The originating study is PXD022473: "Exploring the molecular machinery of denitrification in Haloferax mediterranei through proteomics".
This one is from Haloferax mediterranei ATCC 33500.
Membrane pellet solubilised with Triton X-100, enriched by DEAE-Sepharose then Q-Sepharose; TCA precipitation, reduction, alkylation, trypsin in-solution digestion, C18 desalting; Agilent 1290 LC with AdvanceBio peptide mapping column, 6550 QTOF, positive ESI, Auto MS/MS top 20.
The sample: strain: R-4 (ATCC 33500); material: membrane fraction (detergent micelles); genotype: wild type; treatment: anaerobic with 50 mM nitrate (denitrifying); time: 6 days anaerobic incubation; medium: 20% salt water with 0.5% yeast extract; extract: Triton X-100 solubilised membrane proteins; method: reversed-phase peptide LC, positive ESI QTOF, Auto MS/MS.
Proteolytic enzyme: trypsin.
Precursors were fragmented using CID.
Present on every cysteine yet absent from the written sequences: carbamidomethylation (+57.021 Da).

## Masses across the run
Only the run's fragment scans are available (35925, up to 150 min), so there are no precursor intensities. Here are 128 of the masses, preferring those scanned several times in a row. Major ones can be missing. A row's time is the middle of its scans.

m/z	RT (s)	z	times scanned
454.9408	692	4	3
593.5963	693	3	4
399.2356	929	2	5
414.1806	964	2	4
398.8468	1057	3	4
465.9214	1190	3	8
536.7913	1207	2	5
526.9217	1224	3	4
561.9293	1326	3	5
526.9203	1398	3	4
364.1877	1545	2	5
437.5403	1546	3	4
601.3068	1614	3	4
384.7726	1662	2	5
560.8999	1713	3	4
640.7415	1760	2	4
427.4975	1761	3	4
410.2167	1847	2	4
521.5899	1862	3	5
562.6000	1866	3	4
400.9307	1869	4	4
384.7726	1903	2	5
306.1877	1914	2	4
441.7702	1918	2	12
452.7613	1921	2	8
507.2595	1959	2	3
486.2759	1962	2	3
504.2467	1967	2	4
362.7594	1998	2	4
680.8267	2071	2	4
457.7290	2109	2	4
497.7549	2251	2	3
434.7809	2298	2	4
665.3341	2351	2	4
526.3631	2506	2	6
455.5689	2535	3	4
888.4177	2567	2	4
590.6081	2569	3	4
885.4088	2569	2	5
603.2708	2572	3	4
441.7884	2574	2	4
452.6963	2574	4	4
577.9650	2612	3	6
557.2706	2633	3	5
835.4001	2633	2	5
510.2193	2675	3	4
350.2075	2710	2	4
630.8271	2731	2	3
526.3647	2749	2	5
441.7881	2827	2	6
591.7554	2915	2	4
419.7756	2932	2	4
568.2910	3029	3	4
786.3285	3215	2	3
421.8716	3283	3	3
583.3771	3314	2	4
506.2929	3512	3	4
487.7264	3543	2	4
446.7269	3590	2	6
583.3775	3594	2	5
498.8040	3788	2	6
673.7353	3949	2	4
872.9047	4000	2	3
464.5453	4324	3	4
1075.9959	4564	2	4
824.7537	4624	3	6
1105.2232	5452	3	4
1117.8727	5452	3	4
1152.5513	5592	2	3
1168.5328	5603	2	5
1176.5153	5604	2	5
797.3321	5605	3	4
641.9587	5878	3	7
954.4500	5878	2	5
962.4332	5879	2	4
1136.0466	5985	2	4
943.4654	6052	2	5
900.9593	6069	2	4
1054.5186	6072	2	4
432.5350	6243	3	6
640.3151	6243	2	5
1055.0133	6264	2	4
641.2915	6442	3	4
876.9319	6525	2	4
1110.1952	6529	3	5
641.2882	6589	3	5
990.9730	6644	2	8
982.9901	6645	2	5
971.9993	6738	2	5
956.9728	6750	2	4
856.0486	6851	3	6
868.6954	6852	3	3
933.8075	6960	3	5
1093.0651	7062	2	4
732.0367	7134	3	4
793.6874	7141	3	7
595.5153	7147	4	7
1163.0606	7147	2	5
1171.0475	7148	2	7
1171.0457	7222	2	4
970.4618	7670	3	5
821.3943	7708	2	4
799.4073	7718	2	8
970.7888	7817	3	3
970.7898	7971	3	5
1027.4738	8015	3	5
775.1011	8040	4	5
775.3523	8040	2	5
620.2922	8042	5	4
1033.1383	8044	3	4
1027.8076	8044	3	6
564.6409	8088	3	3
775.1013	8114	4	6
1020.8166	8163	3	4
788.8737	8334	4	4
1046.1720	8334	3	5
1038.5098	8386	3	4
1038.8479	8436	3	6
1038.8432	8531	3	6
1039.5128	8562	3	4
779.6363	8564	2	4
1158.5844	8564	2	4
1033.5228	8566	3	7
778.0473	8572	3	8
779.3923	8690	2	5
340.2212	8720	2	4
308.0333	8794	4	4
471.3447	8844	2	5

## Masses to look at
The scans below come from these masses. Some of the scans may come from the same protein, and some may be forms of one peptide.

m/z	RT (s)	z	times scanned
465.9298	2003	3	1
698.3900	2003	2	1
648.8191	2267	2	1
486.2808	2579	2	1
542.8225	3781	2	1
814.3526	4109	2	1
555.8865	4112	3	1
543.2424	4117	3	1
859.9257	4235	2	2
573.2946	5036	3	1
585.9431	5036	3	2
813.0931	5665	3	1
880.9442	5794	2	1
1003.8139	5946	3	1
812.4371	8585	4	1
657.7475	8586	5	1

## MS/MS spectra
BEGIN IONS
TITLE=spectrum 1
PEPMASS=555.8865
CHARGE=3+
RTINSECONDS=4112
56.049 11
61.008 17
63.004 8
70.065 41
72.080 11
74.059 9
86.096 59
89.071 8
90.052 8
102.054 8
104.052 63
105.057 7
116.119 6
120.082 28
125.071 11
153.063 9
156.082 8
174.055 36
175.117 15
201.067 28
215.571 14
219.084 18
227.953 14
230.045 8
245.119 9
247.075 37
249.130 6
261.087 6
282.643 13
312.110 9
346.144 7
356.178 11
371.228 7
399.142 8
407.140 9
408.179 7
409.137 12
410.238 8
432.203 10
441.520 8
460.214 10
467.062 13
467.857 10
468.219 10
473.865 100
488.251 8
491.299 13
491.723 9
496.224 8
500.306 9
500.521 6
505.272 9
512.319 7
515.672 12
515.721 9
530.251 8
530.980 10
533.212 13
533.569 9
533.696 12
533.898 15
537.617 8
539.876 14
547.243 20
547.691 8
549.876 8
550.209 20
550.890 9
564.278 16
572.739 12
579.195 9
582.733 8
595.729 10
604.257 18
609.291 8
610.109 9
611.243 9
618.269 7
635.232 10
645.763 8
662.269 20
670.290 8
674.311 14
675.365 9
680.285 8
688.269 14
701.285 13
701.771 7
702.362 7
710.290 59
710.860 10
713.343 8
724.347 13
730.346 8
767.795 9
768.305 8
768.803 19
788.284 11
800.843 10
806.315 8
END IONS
Match: MDPDDELTFPYER and a calcium ion in place of two protons (+37.947 Da), position not fixed by the fragments - 0.90
Protein: Stress response protein (usp, I3RBA8)
Annotated peaks: y1 +R 175.117; y4 +PYE 564.278; y4^2 282.643; y5^2 +F 356.178; y9^2 604.257; y11^2 +PD 710.290; y11^3 473.865; y12^2 +D 767.795; b2 +MD 247.075; y4-NH3 547.243; y9-NH3^2 595.729; y11-H2O^2 701.285; y11-NH3^2 701.771; a2 219.084; prec-H2O^3 549.876; prec-NH3^3 550.209; immonium P 70.065; immonium T 74.059; immonium L/I 86.096; immonium E 102.054; immonium M 104.052; immonium F 120.082; immonium M M+1 105.057

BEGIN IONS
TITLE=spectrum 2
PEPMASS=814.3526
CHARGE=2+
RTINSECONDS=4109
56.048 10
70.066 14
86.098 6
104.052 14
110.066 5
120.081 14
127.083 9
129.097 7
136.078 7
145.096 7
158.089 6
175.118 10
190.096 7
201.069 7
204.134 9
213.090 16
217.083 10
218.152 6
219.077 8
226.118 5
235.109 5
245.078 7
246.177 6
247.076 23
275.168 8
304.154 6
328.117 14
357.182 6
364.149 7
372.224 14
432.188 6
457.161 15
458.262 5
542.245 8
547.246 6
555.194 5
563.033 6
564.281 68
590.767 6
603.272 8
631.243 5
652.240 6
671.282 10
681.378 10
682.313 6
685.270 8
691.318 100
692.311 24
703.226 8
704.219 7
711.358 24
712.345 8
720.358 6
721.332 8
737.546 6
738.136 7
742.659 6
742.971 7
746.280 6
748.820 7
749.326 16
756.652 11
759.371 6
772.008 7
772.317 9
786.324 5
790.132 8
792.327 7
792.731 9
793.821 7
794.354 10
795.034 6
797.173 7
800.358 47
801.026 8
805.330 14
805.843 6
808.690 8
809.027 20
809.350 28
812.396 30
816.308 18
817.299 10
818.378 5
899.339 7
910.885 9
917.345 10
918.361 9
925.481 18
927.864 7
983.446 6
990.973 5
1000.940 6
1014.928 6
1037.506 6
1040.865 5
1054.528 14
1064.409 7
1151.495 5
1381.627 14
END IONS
Compared with scan 1, this peptide measures about 37.95 Da lighter. Recurring here: scan 1's b2, y1 and y4. Shifted by that mass, divided by the ion's charge: scan 1's y11^2 to 691.318, y12^2 to 748.820.
Match: MDPDDELTFPYER - 0.99
Protein: Stress response protein (usp, I3RBA8)
Annotated peaks: y1 +R 175.118; y4 +PYE 564.281; y5 +F 711.358; y6 +T 812.396; y7 +L 925.481; y8 +E 1054.528; y11 +PDD 1381.627; y11^2 691.318; y12^2 +D 748.820; b2 +MD 247.076; b6 703.226; b7 +L 816.308; b8 +T 917.345; b9 +F 1064.409; y4-NH3 547.246; y8-NH3 1037.506; y11-H2O^2 682.313; b8-H2O 899.339; a2 219.077; prec-H2O^2 805.330; prec-NH3^2 805.843; int(DE-CO) 217.083; int(DE) 245.078; int(DPD) 328.117; int(PDDE) 457.161; immonium P 70.066; immonium L/I 86.098; immonium M 104.052; immonium F 120.081; immonium Y 136.078

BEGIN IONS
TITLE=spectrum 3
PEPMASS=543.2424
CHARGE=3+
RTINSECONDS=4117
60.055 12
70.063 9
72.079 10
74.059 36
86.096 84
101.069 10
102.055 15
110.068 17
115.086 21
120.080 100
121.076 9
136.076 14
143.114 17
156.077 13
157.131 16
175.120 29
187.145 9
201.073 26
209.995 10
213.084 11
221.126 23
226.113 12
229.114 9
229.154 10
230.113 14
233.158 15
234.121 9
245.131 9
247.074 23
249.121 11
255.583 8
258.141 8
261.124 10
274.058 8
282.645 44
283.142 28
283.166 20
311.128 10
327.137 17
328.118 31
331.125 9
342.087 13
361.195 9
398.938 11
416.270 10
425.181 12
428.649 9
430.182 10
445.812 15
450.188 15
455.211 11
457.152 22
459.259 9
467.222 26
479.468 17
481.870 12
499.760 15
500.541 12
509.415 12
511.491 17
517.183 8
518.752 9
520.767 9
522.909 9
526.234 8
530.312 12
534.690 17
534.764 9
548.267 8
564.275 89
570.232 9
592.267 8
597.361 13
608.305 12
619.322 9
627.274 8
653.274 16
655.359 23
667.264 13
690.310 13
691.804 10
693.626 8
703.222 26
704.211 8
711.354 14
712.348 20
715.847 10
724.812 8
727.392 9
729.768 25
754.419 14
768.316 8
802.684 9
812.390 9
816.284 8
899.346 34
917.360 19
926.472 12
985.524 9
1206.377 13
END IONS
Same neutral mass as scan 2, in a different charge state and at about the same time. Recurring here: scan 2's b2, b6, b8, y1, y4, y5 and y6.
Match: MDPDDELTFPYER - 0.90
Protein: Stress response protein (usp, I3RBA8)
Annotated peaks: y1 +R 175.120; y3 +YE 467.222; y4 +P 564.275; y4^2 282.645; y5 +F 711.354; y6 +T 812.390; b2 +MD 247.074; b6 703.222; b8 +LT 917.360; y8-H2O^2 518.752; b8-H2O 899.346; int(LTFP) 459.259; immonium P 70.063; immonium T 74.059; immonium L/I 86.096; immonium E 102.055; immonium F 120.080; immonium Y 136.076

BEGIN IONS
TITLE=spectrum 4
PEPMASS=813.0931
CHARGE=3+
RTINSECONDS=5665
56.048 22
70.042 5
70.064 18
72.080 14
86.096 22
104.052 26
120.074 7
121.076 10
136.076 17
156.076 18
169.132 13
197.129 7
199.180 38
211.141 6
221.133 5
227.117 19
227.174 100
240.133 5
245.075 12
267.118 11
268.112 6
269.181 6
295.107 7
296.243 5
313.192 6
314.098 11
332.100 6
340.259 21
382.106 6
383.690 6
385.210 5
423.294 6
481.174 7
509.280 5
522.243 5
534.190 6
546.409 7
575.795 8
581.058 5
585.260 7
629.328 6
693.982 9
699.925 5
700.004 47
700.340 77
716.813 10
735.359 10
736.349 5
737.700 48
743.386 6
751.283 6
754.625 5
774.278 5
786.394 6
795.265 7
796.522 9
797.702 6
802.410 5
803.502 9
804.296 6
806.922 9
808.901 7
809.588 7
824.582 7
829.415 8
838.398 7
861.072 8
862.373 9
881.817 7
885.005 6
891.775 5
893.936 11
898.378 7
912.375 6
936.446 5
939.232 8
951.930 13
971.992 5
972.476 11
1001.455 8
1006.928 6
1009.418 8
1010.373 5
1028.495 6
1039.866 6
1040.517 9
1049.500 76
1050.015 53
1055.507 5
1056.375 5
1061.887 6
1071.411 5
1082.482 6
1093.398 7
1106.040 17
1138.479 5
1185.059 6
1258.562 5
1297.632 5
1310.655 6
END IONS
Match: ILLPVDESTATSAVLYHASELAH - 0.85
Protein: Stress response protein (usp, I3RBA8)
Annotated peaks: y1 +H 156.076; y2 +A 227.117; y9 1040.517; y12 +SAV 1297.632; y14^2 +AT 735.359; y16^2 +ST 829.415; y17^2 +E 893.936; y20^2 +PVD 1049.500; y20^3 700.004; y21^2 +L 1106.040; y21^3 737.700; b2 +IL 227.174; b3 +L 340.259; a2 199.180; int(LLPV) 423.294; immonium P 70.064; immonium V 72.080; immonium L/I 86.096; immonium Y 136.076; y20^3 M+1 700.340

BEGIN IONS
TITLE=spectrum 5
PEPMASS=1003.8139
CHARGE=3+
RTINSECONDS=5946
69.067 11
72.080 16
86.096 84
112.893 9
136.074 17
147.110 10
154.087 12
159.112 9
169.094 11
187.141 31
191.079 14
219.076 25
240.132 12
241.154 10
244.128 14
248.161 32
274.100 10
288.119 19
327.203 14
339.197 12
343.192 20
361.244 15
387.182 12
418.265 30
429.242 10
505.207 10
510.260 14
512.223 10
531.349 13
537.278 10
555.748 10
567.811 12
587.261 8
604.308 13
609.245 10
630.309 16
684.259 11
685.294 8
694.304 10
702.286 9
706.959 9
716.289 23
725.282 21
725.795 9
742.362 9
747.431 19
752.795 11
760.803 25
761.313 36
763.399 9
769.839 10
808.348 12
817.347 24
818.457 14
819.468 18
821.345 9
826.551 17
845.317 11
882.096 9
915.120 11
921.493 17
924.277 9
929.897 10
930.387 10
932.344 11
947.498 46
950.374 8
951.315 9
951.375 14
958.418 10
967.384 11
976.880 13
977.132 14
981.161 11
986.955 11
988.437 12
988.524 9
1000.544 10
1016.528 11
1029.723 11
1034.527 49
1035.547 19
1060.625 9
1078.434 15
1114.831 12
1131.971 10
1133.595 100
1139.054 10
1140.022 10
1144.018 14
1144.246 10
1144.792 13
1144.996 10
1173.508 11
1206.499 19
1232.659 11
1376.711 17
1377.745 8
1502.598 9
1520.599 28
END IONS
Match: SMLSGEESEQGANEAIGSVVSEATDLGITK - 0.99
Protein: Stress response protein (usp, I3RBA8)
Annotated peaks: y2 +TK 248.161; y3 +I 361.244; y4 +G 418.265; y5 +L 531.349; y7 +TD 747.431; y8 +A 818.457; y9 +E 947.498; y10 +S 1034.527; y11 +V 1133.595; y12 +V 1232.659; y14 +GS 1376.711; b2 +SM 219.076; b8 821.345; b9 +E 950.374; b10 +Q 1078.434; b12 +GA 1206.499; b15 +NEA 1520.599; y10-H2O 1016.528; b6-H2O 587.261; b7-H2O 716.289; b15-H2O 1502.598; int(GSV) 244.128; int(SGE) 274.100; int(SEA) 288.119; immonium V 72.080; immonium L/I 86.096

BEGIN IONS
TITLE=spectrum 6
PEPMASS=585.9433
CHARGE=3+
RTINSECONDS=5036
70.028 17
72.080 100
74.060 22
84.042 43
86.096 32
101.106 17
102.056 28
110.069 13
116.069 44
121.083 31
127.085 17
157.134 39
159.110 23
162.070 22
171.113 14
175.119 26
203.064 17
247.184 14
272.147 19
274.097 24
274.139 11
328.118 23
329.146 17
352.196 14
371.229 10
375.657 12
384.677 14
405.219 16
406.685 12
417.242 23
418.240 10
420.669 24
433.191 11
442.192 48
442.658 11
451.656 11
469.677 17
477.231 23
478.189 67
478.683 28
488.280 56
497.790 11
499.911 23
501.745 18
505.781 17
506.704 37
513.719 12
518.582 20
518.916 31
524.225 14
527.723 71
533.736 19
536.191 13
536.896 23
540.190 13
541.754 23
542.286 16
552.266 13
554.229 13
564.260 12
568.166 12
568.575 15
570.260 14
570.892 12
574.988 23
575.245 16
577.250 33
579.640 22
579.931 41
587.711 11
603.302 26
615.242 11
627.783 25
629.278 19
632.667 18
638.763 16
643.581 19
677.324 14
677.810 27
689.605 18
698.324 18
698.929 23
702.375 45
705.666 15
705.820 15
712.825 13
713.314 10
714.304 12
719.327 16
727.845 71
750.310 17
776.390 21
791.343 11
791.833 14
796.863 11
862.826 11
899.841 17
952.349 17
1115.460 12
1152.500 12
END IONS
Match: DSVTVVSNDVVDALER plus a calcium ion in place of two protons (+37.947 Da), site not determined - 0.90
Protein: Stress response protein (usp, I3RBA8)
Annotated peaks: y1 +R 175.119; y3 +LE 417.242; y4 +A 488.280; y5 +D 603.302; y6 +V 702.375; y11^2 627.783; y12^2 +V 677.324; y13^2 +T 727.845; y14^3 +V 518.582; b2 +DS 203.064; y13-NH3^2 719.327; a3 274.139; prec-H2O^3 579.931; immonium V 72.080; immonium T 74.060; immonium L/I 86.096; immonium E 102.056; y14^3 M+1 518.916

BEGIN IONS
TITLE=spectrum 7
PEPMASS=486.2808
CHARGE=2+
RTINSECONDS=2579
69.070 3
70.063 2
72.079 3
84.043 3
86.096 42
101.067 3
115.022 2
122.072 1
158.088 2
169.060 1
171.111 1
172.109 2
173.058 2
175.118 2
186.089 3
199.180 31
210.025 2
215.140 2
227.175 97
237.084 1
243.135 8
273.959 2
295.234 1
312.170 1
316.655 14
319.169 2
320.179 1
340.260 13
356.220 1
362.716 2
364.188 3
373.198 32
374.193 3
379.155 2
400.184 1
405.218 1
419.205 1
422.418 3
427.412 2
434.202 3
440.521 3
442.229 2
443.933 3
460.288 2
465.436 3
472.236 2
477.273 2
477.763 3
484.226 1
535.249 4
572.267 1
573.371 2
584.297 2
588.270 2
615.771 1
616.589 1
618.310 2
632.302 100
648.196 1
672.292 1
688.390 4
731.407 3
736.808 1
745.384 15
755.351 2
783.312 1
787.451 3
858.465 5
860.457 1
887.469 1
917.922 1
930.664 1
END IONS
Match: ILIPTDGSR - 0.99
Protein: Stress response protein (usp, I3RBA8)
Annotated peaks: y1 +R 175.118; y3 +GS 319.169; y4 +D 434.202; y5 +T 535.249; y6 +P 632.302; y6^2 316.655; y7 +I 745.384; y7^2 373.198; y8 +L 858.465; b2 +IL 227.175; b3 +I 340.260; y7-H2O^2 364.188; a2 199.180; prec-H2O^2 477.273; prec-NH3^2 477.763; int(DG) 173.058; immonium P 70.063; immonium L/I 86.096

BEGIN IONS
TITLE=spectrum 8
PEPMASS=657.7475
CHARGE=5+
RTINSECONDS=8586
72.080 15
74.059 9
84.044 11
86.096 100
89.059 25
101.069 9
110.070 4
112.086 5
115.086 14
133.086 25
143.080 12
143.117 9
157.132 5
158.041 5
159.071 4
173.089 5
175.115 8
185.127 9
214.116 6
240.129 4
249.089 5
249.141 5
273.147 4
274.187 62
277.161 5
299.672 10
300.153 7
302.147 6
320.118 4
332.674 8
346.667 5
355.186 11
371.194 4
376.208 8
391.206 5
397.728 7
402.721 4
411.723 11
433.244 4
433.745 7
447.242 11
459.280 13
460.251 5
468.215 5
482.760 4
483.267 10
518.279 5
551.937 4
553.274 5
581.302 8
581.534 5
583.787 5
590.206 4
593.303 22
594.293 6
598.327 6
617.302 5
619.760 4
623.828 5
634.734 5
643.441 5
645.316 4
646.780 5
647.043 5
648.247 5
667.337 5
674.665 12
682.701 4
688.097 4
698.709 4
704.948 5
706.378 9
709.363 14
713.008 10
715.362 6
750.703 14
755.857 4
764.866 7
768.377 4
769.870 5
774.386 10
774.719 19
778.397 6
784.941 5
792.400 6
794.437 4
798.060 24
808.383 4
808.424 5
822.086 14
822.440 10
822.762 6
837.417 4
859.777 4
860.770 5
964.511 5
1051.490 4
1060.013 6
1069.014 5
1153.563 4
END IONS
Match: unassigned

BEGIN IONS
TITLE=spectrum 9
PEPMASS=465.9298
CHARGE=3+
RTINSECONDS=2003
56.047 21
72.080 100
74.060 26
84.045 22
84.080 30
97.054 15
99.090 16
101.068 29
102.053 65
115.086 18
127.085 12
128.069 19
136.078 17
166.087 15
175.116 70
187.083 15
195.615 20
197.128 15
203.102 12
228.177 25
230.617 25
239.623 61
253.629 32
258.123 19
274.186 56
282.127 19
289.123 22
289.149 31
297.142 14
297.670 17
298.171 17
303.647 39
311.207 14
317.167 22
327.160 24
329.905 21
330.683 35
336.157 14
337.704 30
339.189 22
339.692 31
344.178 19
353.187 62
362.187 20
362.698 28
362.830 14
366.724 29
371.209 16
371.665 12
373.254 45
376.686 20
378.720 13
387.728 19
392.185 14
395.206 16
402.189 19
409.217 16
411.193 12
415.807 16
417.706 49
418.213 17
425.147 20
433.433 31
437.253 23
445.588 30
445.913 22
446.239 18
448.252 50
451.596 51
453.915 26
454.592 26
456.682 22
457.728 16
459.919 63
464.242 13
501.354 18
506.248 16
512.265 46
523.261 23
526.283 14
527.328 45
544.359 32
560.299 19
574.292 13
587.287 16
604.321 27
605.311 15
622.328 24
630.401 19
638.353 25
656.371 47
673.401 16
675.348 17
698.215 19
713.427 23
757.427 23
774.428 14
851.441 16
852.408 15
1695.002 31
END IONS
Match: QLHGSVTEK(carb)VVR - 0.90
Protein: Stress response protein (usp, I3RBA8)
Annotated peaks: y1 +R 175.116; y2 +V 274.186; y3 +V 373.254; y4 +K(carb) 544.359; y5 +E 673.401; y6^2 +T 387.728; y7^2 +V 437.253; b5 523.261; b6 +V 622.328; b7^2 +T 362.187; b8 +E 852.408; b9^2 +K(carb) 512.265; y4-NH3 527.328; y5-NH3 656.371; y6-NH3 757.427; y6-H2O^2 378.720; b4-H2O 418.213; b6-H2O 604.321; b6-NH3 605.311; b7-H2O^2 353.187; b8-H2O^2 417.706; prec-H2O^3 459.919; immonium V 72.080; immonium T 74.060; immonium E-H2O 84.045; immonium E 102.053

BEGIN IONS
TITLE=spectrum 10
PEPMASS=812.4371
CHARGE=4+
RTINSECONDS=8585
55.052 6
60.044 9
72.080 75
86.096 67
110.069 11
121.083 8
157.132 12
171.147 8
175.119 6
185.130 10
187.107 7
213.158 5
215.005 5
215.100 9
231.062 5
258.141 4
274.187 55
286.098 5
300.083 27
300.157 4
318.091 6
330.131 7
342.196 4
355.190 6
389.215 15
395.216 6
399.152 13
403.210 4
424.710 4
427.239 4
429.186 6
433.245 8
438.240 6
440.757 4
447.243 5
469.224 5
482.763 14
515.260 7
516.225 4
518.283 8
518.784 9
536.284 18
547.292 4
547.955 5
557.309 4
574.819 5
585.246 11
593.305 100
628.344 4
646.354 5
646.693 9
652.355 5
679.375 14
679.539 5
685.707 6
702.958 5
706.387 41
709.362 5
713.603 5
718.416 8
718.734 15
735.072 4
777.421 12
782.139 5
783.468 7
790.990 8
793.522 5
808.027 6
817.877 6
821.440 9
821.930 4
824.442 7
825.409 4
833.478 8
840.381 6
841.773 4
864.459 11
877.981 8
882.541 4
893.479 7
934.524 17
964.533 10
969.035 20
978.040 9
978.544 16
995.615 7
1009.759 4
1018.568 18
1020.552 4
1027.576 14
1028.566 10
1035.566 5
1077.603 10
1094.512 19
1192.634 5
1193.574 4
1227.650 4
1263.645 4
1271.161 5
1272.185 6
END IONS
Match: ATTHGLQLAAALDAAVHILSVVDDSALGFDVR - 0.99
Protein: Stress response protein (usp, I3RBA8)
Annotated peaks: y1 +R 175.119; y2 +V 274.187; y3 +D 389.215; y4 +F 536.284; y5 +G 593.305; y6 +L 706.387; y7 +A 777.421; y8 +S 864.459; y10 +DD 1094.512; y11 +V 1193.574; b7 709.362; b7^2 355.190; b9 +LA 893.479; b9^2 447.243; b10 +A 964.533; b10^2 482.763; b11 +A 1035.566; b11^2 518.283; b12^2 +L 574.819; b17^2 821.440; b17^3 547.955; b18^2 +I 877.981; b19^2 +L 934.524; b20^2 +S 978.040; b20^3 652.355; b21^2 +V 1027.576; b22^3 +V 718.416; b26^2 1271.161; b8-NH3^2 403.210; b9-H2O^2 438.240; b20-H2O^2 969.035; b21-H2O^2 1018.568; int(LA-CO) 157.132; int(LA) 185.130; int(SV) 187.107; int(DD) 231.062; int(DDS-H2O) 300.083; int(ALD) 300.157; int(DDS) 318.091; int(VDD) 330.131; immonium S 60.044; immonium V 72.080; immonium L/I 86.096; immonium H 110.069; b11^2 M+1 518.784; b20^2 M+1 978.544

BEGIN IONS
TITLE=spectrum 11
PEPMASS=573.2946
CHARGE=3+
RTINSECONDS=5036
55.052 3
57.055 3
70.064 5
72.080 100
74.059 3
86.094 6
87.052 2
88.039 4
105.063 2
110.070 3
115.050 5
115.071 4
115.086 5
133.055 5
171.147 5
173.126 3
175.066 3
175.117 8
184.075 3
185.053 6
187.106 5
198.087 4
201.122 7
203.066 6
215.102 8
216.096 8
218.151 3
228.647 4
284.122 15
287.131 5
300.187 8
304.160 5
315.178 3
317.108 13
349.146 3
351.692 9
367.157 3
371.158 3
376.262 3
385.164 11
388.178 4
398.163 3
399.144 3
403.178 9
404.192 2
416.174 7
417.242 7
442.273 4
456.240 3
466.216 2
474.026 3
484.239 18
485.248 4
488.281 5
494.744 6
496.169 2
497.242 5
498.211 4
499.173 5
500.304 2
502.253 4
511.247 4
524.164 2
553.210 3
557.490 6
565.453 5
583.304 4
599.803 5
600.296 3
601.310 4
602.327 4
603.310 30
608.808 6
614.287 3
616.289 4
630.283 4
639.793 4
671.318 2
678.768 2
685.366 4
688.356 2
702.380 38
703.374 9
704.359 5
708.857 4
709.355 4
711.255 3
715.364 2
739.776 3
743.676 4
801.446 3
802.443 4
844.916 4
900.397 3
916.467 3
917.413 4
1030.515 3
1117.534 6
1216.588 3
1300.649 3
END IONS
Against scan 6, the neutral mass is about 37.95 Da lighter. Shared peaks include scan 6's b2, y1, y3, y4, y5 and y6. Shifted by that mass, divided by the ion's charge: scan 6's y11^2 to 608.808, y13^2 to 708.857.
Match: DSVTVVSNDVVDALER - 0.99
Protein: Stress response protein (usp, I3RBA8)
Annotated peaks: y1 +R 175.117; y2 +E 304.160; y3 +L 417.242; y4 +A 488.281; y5 +D 603.310; y6 +V 702.380; y6^2 351.692; y7 +V 801.446; y8 +D 916.467; y9 +N 1030.515; y10 +S 1117.534; y11^2 +V 608.808; y13^2 +TV 708.857; b2 +DS 203.066; b4 +VT 403.178; b5 +V 502.253; b6 +V 601.310; b7 +S 688.356; b9 +ND 917.413; y2-NH3 287.131; y11-H2O^2 599.803; y11-NH3^2 600.296; b2-H2O 185.053; b3-H2O 284.122; b4-H2O 385.164; b5-H2O 484.239; b6-H2O 583.304; b9-NH3 900.397; a1 88.039; int(SV) 187.106; int(VT) 201.122; int(DV) 215.102; int(SND) 317.108; int(VSND) 416.174; immonium V 72.080; immonium T 74.059; immonium L/I 86.094; y13^2 M+1 709.355

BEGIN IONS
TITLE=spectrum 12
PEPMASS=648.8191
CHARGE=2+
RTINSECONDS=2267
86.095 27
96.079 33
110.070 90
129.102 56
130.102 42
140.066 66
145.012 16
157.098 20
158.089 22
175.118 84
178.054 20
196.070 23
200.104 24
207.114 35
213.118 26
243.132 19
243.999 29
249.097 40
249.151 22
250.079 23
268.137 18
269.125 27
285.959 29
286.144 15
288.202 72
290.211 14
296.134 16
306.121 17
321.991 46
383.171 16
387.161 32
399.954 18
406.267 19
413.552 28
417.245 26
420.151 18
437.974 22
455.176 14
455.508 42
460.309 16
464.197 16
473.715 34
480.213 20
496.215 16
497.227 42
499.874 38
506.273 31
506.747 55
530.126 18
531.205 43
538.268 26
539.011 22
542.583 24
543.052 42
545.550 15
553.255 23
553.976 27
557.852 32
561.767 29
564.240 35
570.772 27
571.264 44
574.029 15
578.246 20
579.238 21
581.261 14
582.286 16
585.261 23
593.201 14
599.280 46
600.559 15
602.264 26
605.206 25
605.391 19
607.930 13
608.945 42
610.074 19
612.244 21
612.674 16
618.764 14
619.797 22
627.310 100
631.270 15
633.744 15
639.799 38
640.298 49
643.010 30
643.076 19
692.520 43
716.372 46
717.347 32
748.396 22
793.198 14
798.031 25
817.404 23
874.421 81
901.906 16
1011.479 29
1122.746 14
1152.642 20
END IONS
Match: (carb)-IEHGTPSDEIR - 0.90
Protein: Stress response protein (usp, I3RBA8)
Annotated peaks: y1 +R 175.118; y2 +I 288.202; y3 +E 417.245; y7 817.404; y8 +G 874.421; y9 +H 1011.479; y10^2 +E 570.772; b1 +(carb)-I 157.098; b2 +E 286.144; b4 +HG 480.213; b5 +T 581.261; b10^2 561.767; y1-NH3 158.089; b9-H2O^2 496.215; a1 129.102; prec-H2O^2 639.799; prec-NH3^2 640.298; int(HGT) 296.134; immonium L/I 86.095; immonium H 110.070

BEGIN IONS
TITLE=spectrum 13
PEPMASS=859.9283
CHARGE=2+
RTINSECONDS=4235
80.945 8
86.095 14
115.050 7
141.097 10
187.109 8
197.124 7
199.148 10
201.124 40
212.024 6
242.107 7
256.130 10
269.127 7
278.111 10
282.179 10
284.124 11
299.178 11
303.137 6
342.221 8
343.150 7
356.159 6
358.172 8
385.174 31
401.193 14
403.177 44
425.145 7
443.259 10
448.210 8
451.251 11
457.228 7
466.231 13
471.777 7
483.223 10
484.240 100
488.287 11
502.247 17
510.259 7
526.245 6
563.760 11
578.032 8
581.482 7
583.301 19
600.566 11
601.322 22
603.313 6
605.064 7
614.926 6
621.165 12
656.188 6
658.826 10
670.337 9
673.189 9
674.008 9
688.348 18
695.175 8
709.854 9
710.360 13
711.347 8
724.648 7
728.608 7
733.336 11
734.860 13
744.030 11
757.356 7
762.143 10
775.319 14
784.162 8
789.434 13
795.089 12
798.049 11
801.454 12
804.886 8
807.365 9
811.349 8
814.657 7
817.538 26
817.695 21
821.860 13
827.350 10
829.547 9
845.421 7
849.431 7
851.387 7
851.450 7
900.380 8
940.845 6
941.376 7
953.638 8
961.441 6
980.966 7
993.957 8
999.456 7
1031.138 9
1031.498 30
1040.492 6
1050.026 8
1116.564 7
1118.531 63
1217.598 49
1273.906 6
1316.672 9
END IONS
Compared with scan 11, the neutral mass is about 0.98 Da heavier. The peaks in common include scan 11's b4, b5, b6, b7, y4, y5 and y7. Shifted by that mass: scan 11's y9 to 1031.498, y10 to 1118.531.
Match: DSVTVVSN(deam)DVVDALER - 0.85
Protein: Stress response protein (usp, I3RBA8)
Annotated peaks: y4 488.287; y5 +D 603.313; y7 +VV 801.454; y9 +N(deam)D 1031.498; y10 +S 1118.531; y11 +V 1217.598; y12 +V 1316.672; y12^2 658.826; b4 403.177; b5 +V 502.247; b6 +V 601.322; b7 +S 688.348; b11 1116.564; b3-H2O 284.124; b4-H2O 385.174; b5-H2O 484.240; b6-H2O 583.301; b7-H2O 670.337; b9-H2O 900.380; b10-H2O 999.456; int(SV) 187.109; int(VT) 201.124; immonium L/I 86.095

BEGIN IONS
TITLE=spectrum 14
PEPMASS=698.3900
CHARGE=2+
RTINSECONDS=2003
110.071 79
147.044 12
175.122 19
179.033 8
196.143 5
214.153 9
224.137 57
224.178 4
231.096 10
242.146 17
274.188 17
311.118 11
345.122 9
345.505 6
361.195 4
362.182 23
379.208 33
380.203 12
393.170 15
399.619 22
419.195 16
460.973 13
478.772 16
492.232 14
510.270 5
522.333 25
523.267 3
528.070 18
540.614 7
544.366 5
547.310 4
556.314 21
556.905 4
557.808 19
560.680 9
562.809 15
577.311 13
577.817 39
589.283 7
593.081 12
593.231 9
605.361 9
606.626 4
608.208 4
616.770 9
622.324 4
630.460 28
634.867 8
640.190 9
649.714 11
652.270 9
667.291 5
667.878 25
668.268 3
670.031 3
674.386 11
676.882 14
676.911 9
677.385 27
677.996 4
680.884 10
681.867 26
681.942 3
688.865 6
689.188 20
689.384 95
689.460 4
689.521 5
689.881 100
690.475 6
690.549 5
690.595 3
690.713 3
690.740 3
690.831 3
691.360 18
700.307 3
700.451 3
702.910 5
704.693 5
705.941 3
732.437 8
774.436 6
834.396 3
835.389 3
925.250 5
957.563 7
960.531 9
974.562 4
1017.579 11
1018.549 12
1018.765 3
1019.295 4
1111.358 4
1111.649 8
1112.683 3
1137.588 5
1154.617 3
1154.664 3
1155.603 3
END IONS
The same neutral mass as scan 9, at another charge and at about the same time. Recurring here: scan 9's b5, b6, y1, y2 and y4.
Match: QLHGSVTEK(carb)VVR - 0.90
Protein: Stress response protein (usp, I3RBA8)
Annotated peaks: y1 +R 175.122; y2 +V 274.188; y4 +K(carb)V 544.366; y6 +TE 774.436; y8 +SV 960.531; y9 +G 1017.579; y10 +H 1154.617; y10^2 577.817; b2 +QL 242.146; b3 +H 379.208; b5 +GS 523.267; b6 +V 622.324; y10-NH3 1137.588; b2-H2O 224.137; b3-H2O 361.195; b3-NH3 362.182; b4-NH3 419.195; b8-H2O 834.396; b8-NH3 835.389; a2 214.153; prec-H2O^2 689.384; prec-NH3^2 689.881; int(TE) 231.096; immonium H 110.071

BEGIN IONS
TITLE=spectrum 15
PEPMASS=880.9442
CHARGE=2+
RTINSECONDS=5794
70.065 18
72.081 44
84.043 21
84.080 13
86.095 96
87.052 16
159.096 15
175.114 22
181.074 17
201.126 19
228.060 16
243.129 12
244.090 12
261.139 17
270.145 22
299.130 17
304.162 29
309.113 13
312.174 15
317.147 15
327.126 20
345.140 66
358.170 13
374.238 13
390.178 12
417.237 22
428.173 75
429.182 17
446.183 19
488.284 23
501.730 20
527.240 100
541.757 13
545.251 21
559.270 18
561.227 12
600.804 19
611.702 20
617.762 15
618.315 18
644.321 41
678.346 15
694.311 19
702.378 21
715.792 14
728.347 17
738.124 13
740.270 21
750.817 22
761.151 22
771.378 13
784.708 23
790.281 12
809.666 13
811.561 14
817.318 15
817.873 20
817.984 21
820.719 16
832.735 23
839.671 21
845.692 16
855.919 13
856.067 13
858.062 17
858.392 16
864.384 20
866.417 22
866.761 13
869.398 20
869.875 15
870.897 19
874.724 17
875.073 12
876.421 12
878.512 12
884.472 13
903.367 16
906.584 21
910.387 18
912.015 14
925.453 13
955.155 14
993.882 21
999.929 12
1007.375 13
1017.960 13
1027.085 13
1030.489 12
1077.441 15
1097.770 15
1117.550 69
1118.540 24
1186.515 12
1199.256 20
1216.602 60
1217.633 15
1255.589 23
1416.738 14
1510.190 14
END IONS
Match: (carb)-DSVTVVSNDVVDALER - 0.40
Protein: Stress response protein (usp, I3RBA8), if the peptide is right
Annotated peaks: y2 +ER 304.162; y4 +AL 488.284; y6 +VD 702.378; y10 1117.550; y10^2 559.270; y11 +V 1216.602; y13 +TV 1416.738; b3 +(carb)-DSV 345.140; b4 +T 446.183; b5 +V 545.251; b6 +V 644.321; b2-H2O 228.060; b3-H2O 327.126; b4-H2O 428.173; b5-H2O 527.240; b12-H2O 1255.589; a3 317.147; immonium V 72.081; immonium L/I 86.095

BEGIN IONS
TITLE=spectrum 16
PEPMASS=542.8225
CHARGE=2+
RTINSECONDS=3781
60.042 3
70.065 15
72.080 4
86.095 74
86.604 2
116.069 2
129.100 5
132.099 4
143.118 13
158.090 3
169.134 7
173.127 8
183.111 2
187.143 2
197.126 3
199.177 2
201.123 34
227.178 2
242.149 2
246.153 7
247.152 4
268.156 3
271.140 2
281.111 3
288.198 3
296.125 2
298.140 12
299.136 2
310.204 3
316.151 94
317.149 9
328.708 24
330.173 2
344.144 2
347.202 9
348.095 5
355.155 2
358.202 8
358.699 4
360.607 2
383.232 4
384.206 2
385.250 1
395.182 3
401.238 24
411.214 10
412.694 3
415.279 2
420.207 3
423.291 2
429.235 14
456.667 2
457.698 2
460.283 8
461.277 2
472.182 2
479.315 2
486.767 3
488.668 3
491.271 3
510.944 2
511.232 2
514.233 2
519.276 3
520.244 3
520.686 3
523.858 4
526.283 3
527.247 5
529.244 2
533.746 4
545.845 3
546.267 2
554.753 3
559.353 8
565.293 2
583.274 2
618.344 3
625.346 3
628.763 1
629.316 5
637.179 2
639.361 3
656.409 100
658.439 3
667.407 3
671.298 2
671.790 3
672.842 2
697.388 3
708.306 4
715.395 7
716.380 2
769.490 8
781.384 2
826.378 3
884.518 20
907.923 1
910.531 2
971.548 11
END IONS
Match: LSDLPVLTAR - 0.99
Protein: Stress response protein (usp, I3RBA8)
Annotated peaks: y2 +AR 246.153; y3 +T 347.202; y4 +L 460.283; y5 +V 559.353; y6 +P 656.409; y6^2 328.708; y7 +L 769.490; y7^2 385.250; y8 +D 884.518; y9 +S 971.548; b2 +LS 201.123; b3 +D 316.151; b4 +L 429.235; b5 +P 526.283; b6 +V 625.346; b9 +LTA 910.531; y1-NH3 158.090; y3-NH3 330.173; b2-H2O 183.111; b3-H2O 298.140; a2 173.127; a4 401.238; int(PV-CO) 169.134; int(PV) 197.126; immonium P 70.065; immonium V 72.080; immonium L/I 86.095

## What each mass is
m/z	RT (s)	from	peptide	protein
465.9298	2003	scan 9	QLHGSVTEK(carb)VVR	usp
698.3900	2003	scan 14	QLHGSVTEK(carb)VVR	usp
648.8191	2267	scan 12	(carb)-IEHGTPSDEIR	usp
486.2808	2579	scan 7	ILIPTDGSR	usp
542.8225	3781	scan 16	LSDLPVLTAR	usp
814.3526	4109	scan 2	MDPDDELTFPYER	usp
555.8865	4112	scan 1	MDPDDELTFPYER with a calcium ion in place of two protons (+37.947 Da) (unlocalised)	usp
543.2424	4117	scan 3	MDPDDELTFPYER	usp
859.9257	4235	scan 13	DSVTVVSN(deam)DVVDALER	usp
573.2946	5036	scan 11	DSVTVVSNDVVDALER	usp
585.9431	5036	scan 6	DSVTVVSNDVVDALER + a calcium ion in place of two protons (+37.947 Da) (site open)	usp
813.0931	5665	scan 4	ILLPVDESTATSAVLYHASELAH	usp
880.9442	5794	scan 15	(carb)-DSVTVVSNDVVDALER (only a guess)	usp, if the peptide is right
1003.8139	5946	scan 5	SMLSGEESEQGANEAIGSVVSEATDLGITK	usp
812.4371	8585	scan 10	ATTHGLQLAAALDAAVHILSVVDDSALGFDVR	usp
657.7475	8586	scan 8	unlabelled	-

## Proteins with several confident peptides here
- Scans 1, 2, 3, 4, 5, 6, 7, 9, 10, 11, 12, 13, 14 and 16: 9 peptides of Stress response protein (usp, I3RBA8). These scans cover residues 5-27, 44-59, 117-160, 165-226 and 231-241 of its 289 residues. Scan 15 may belong here too.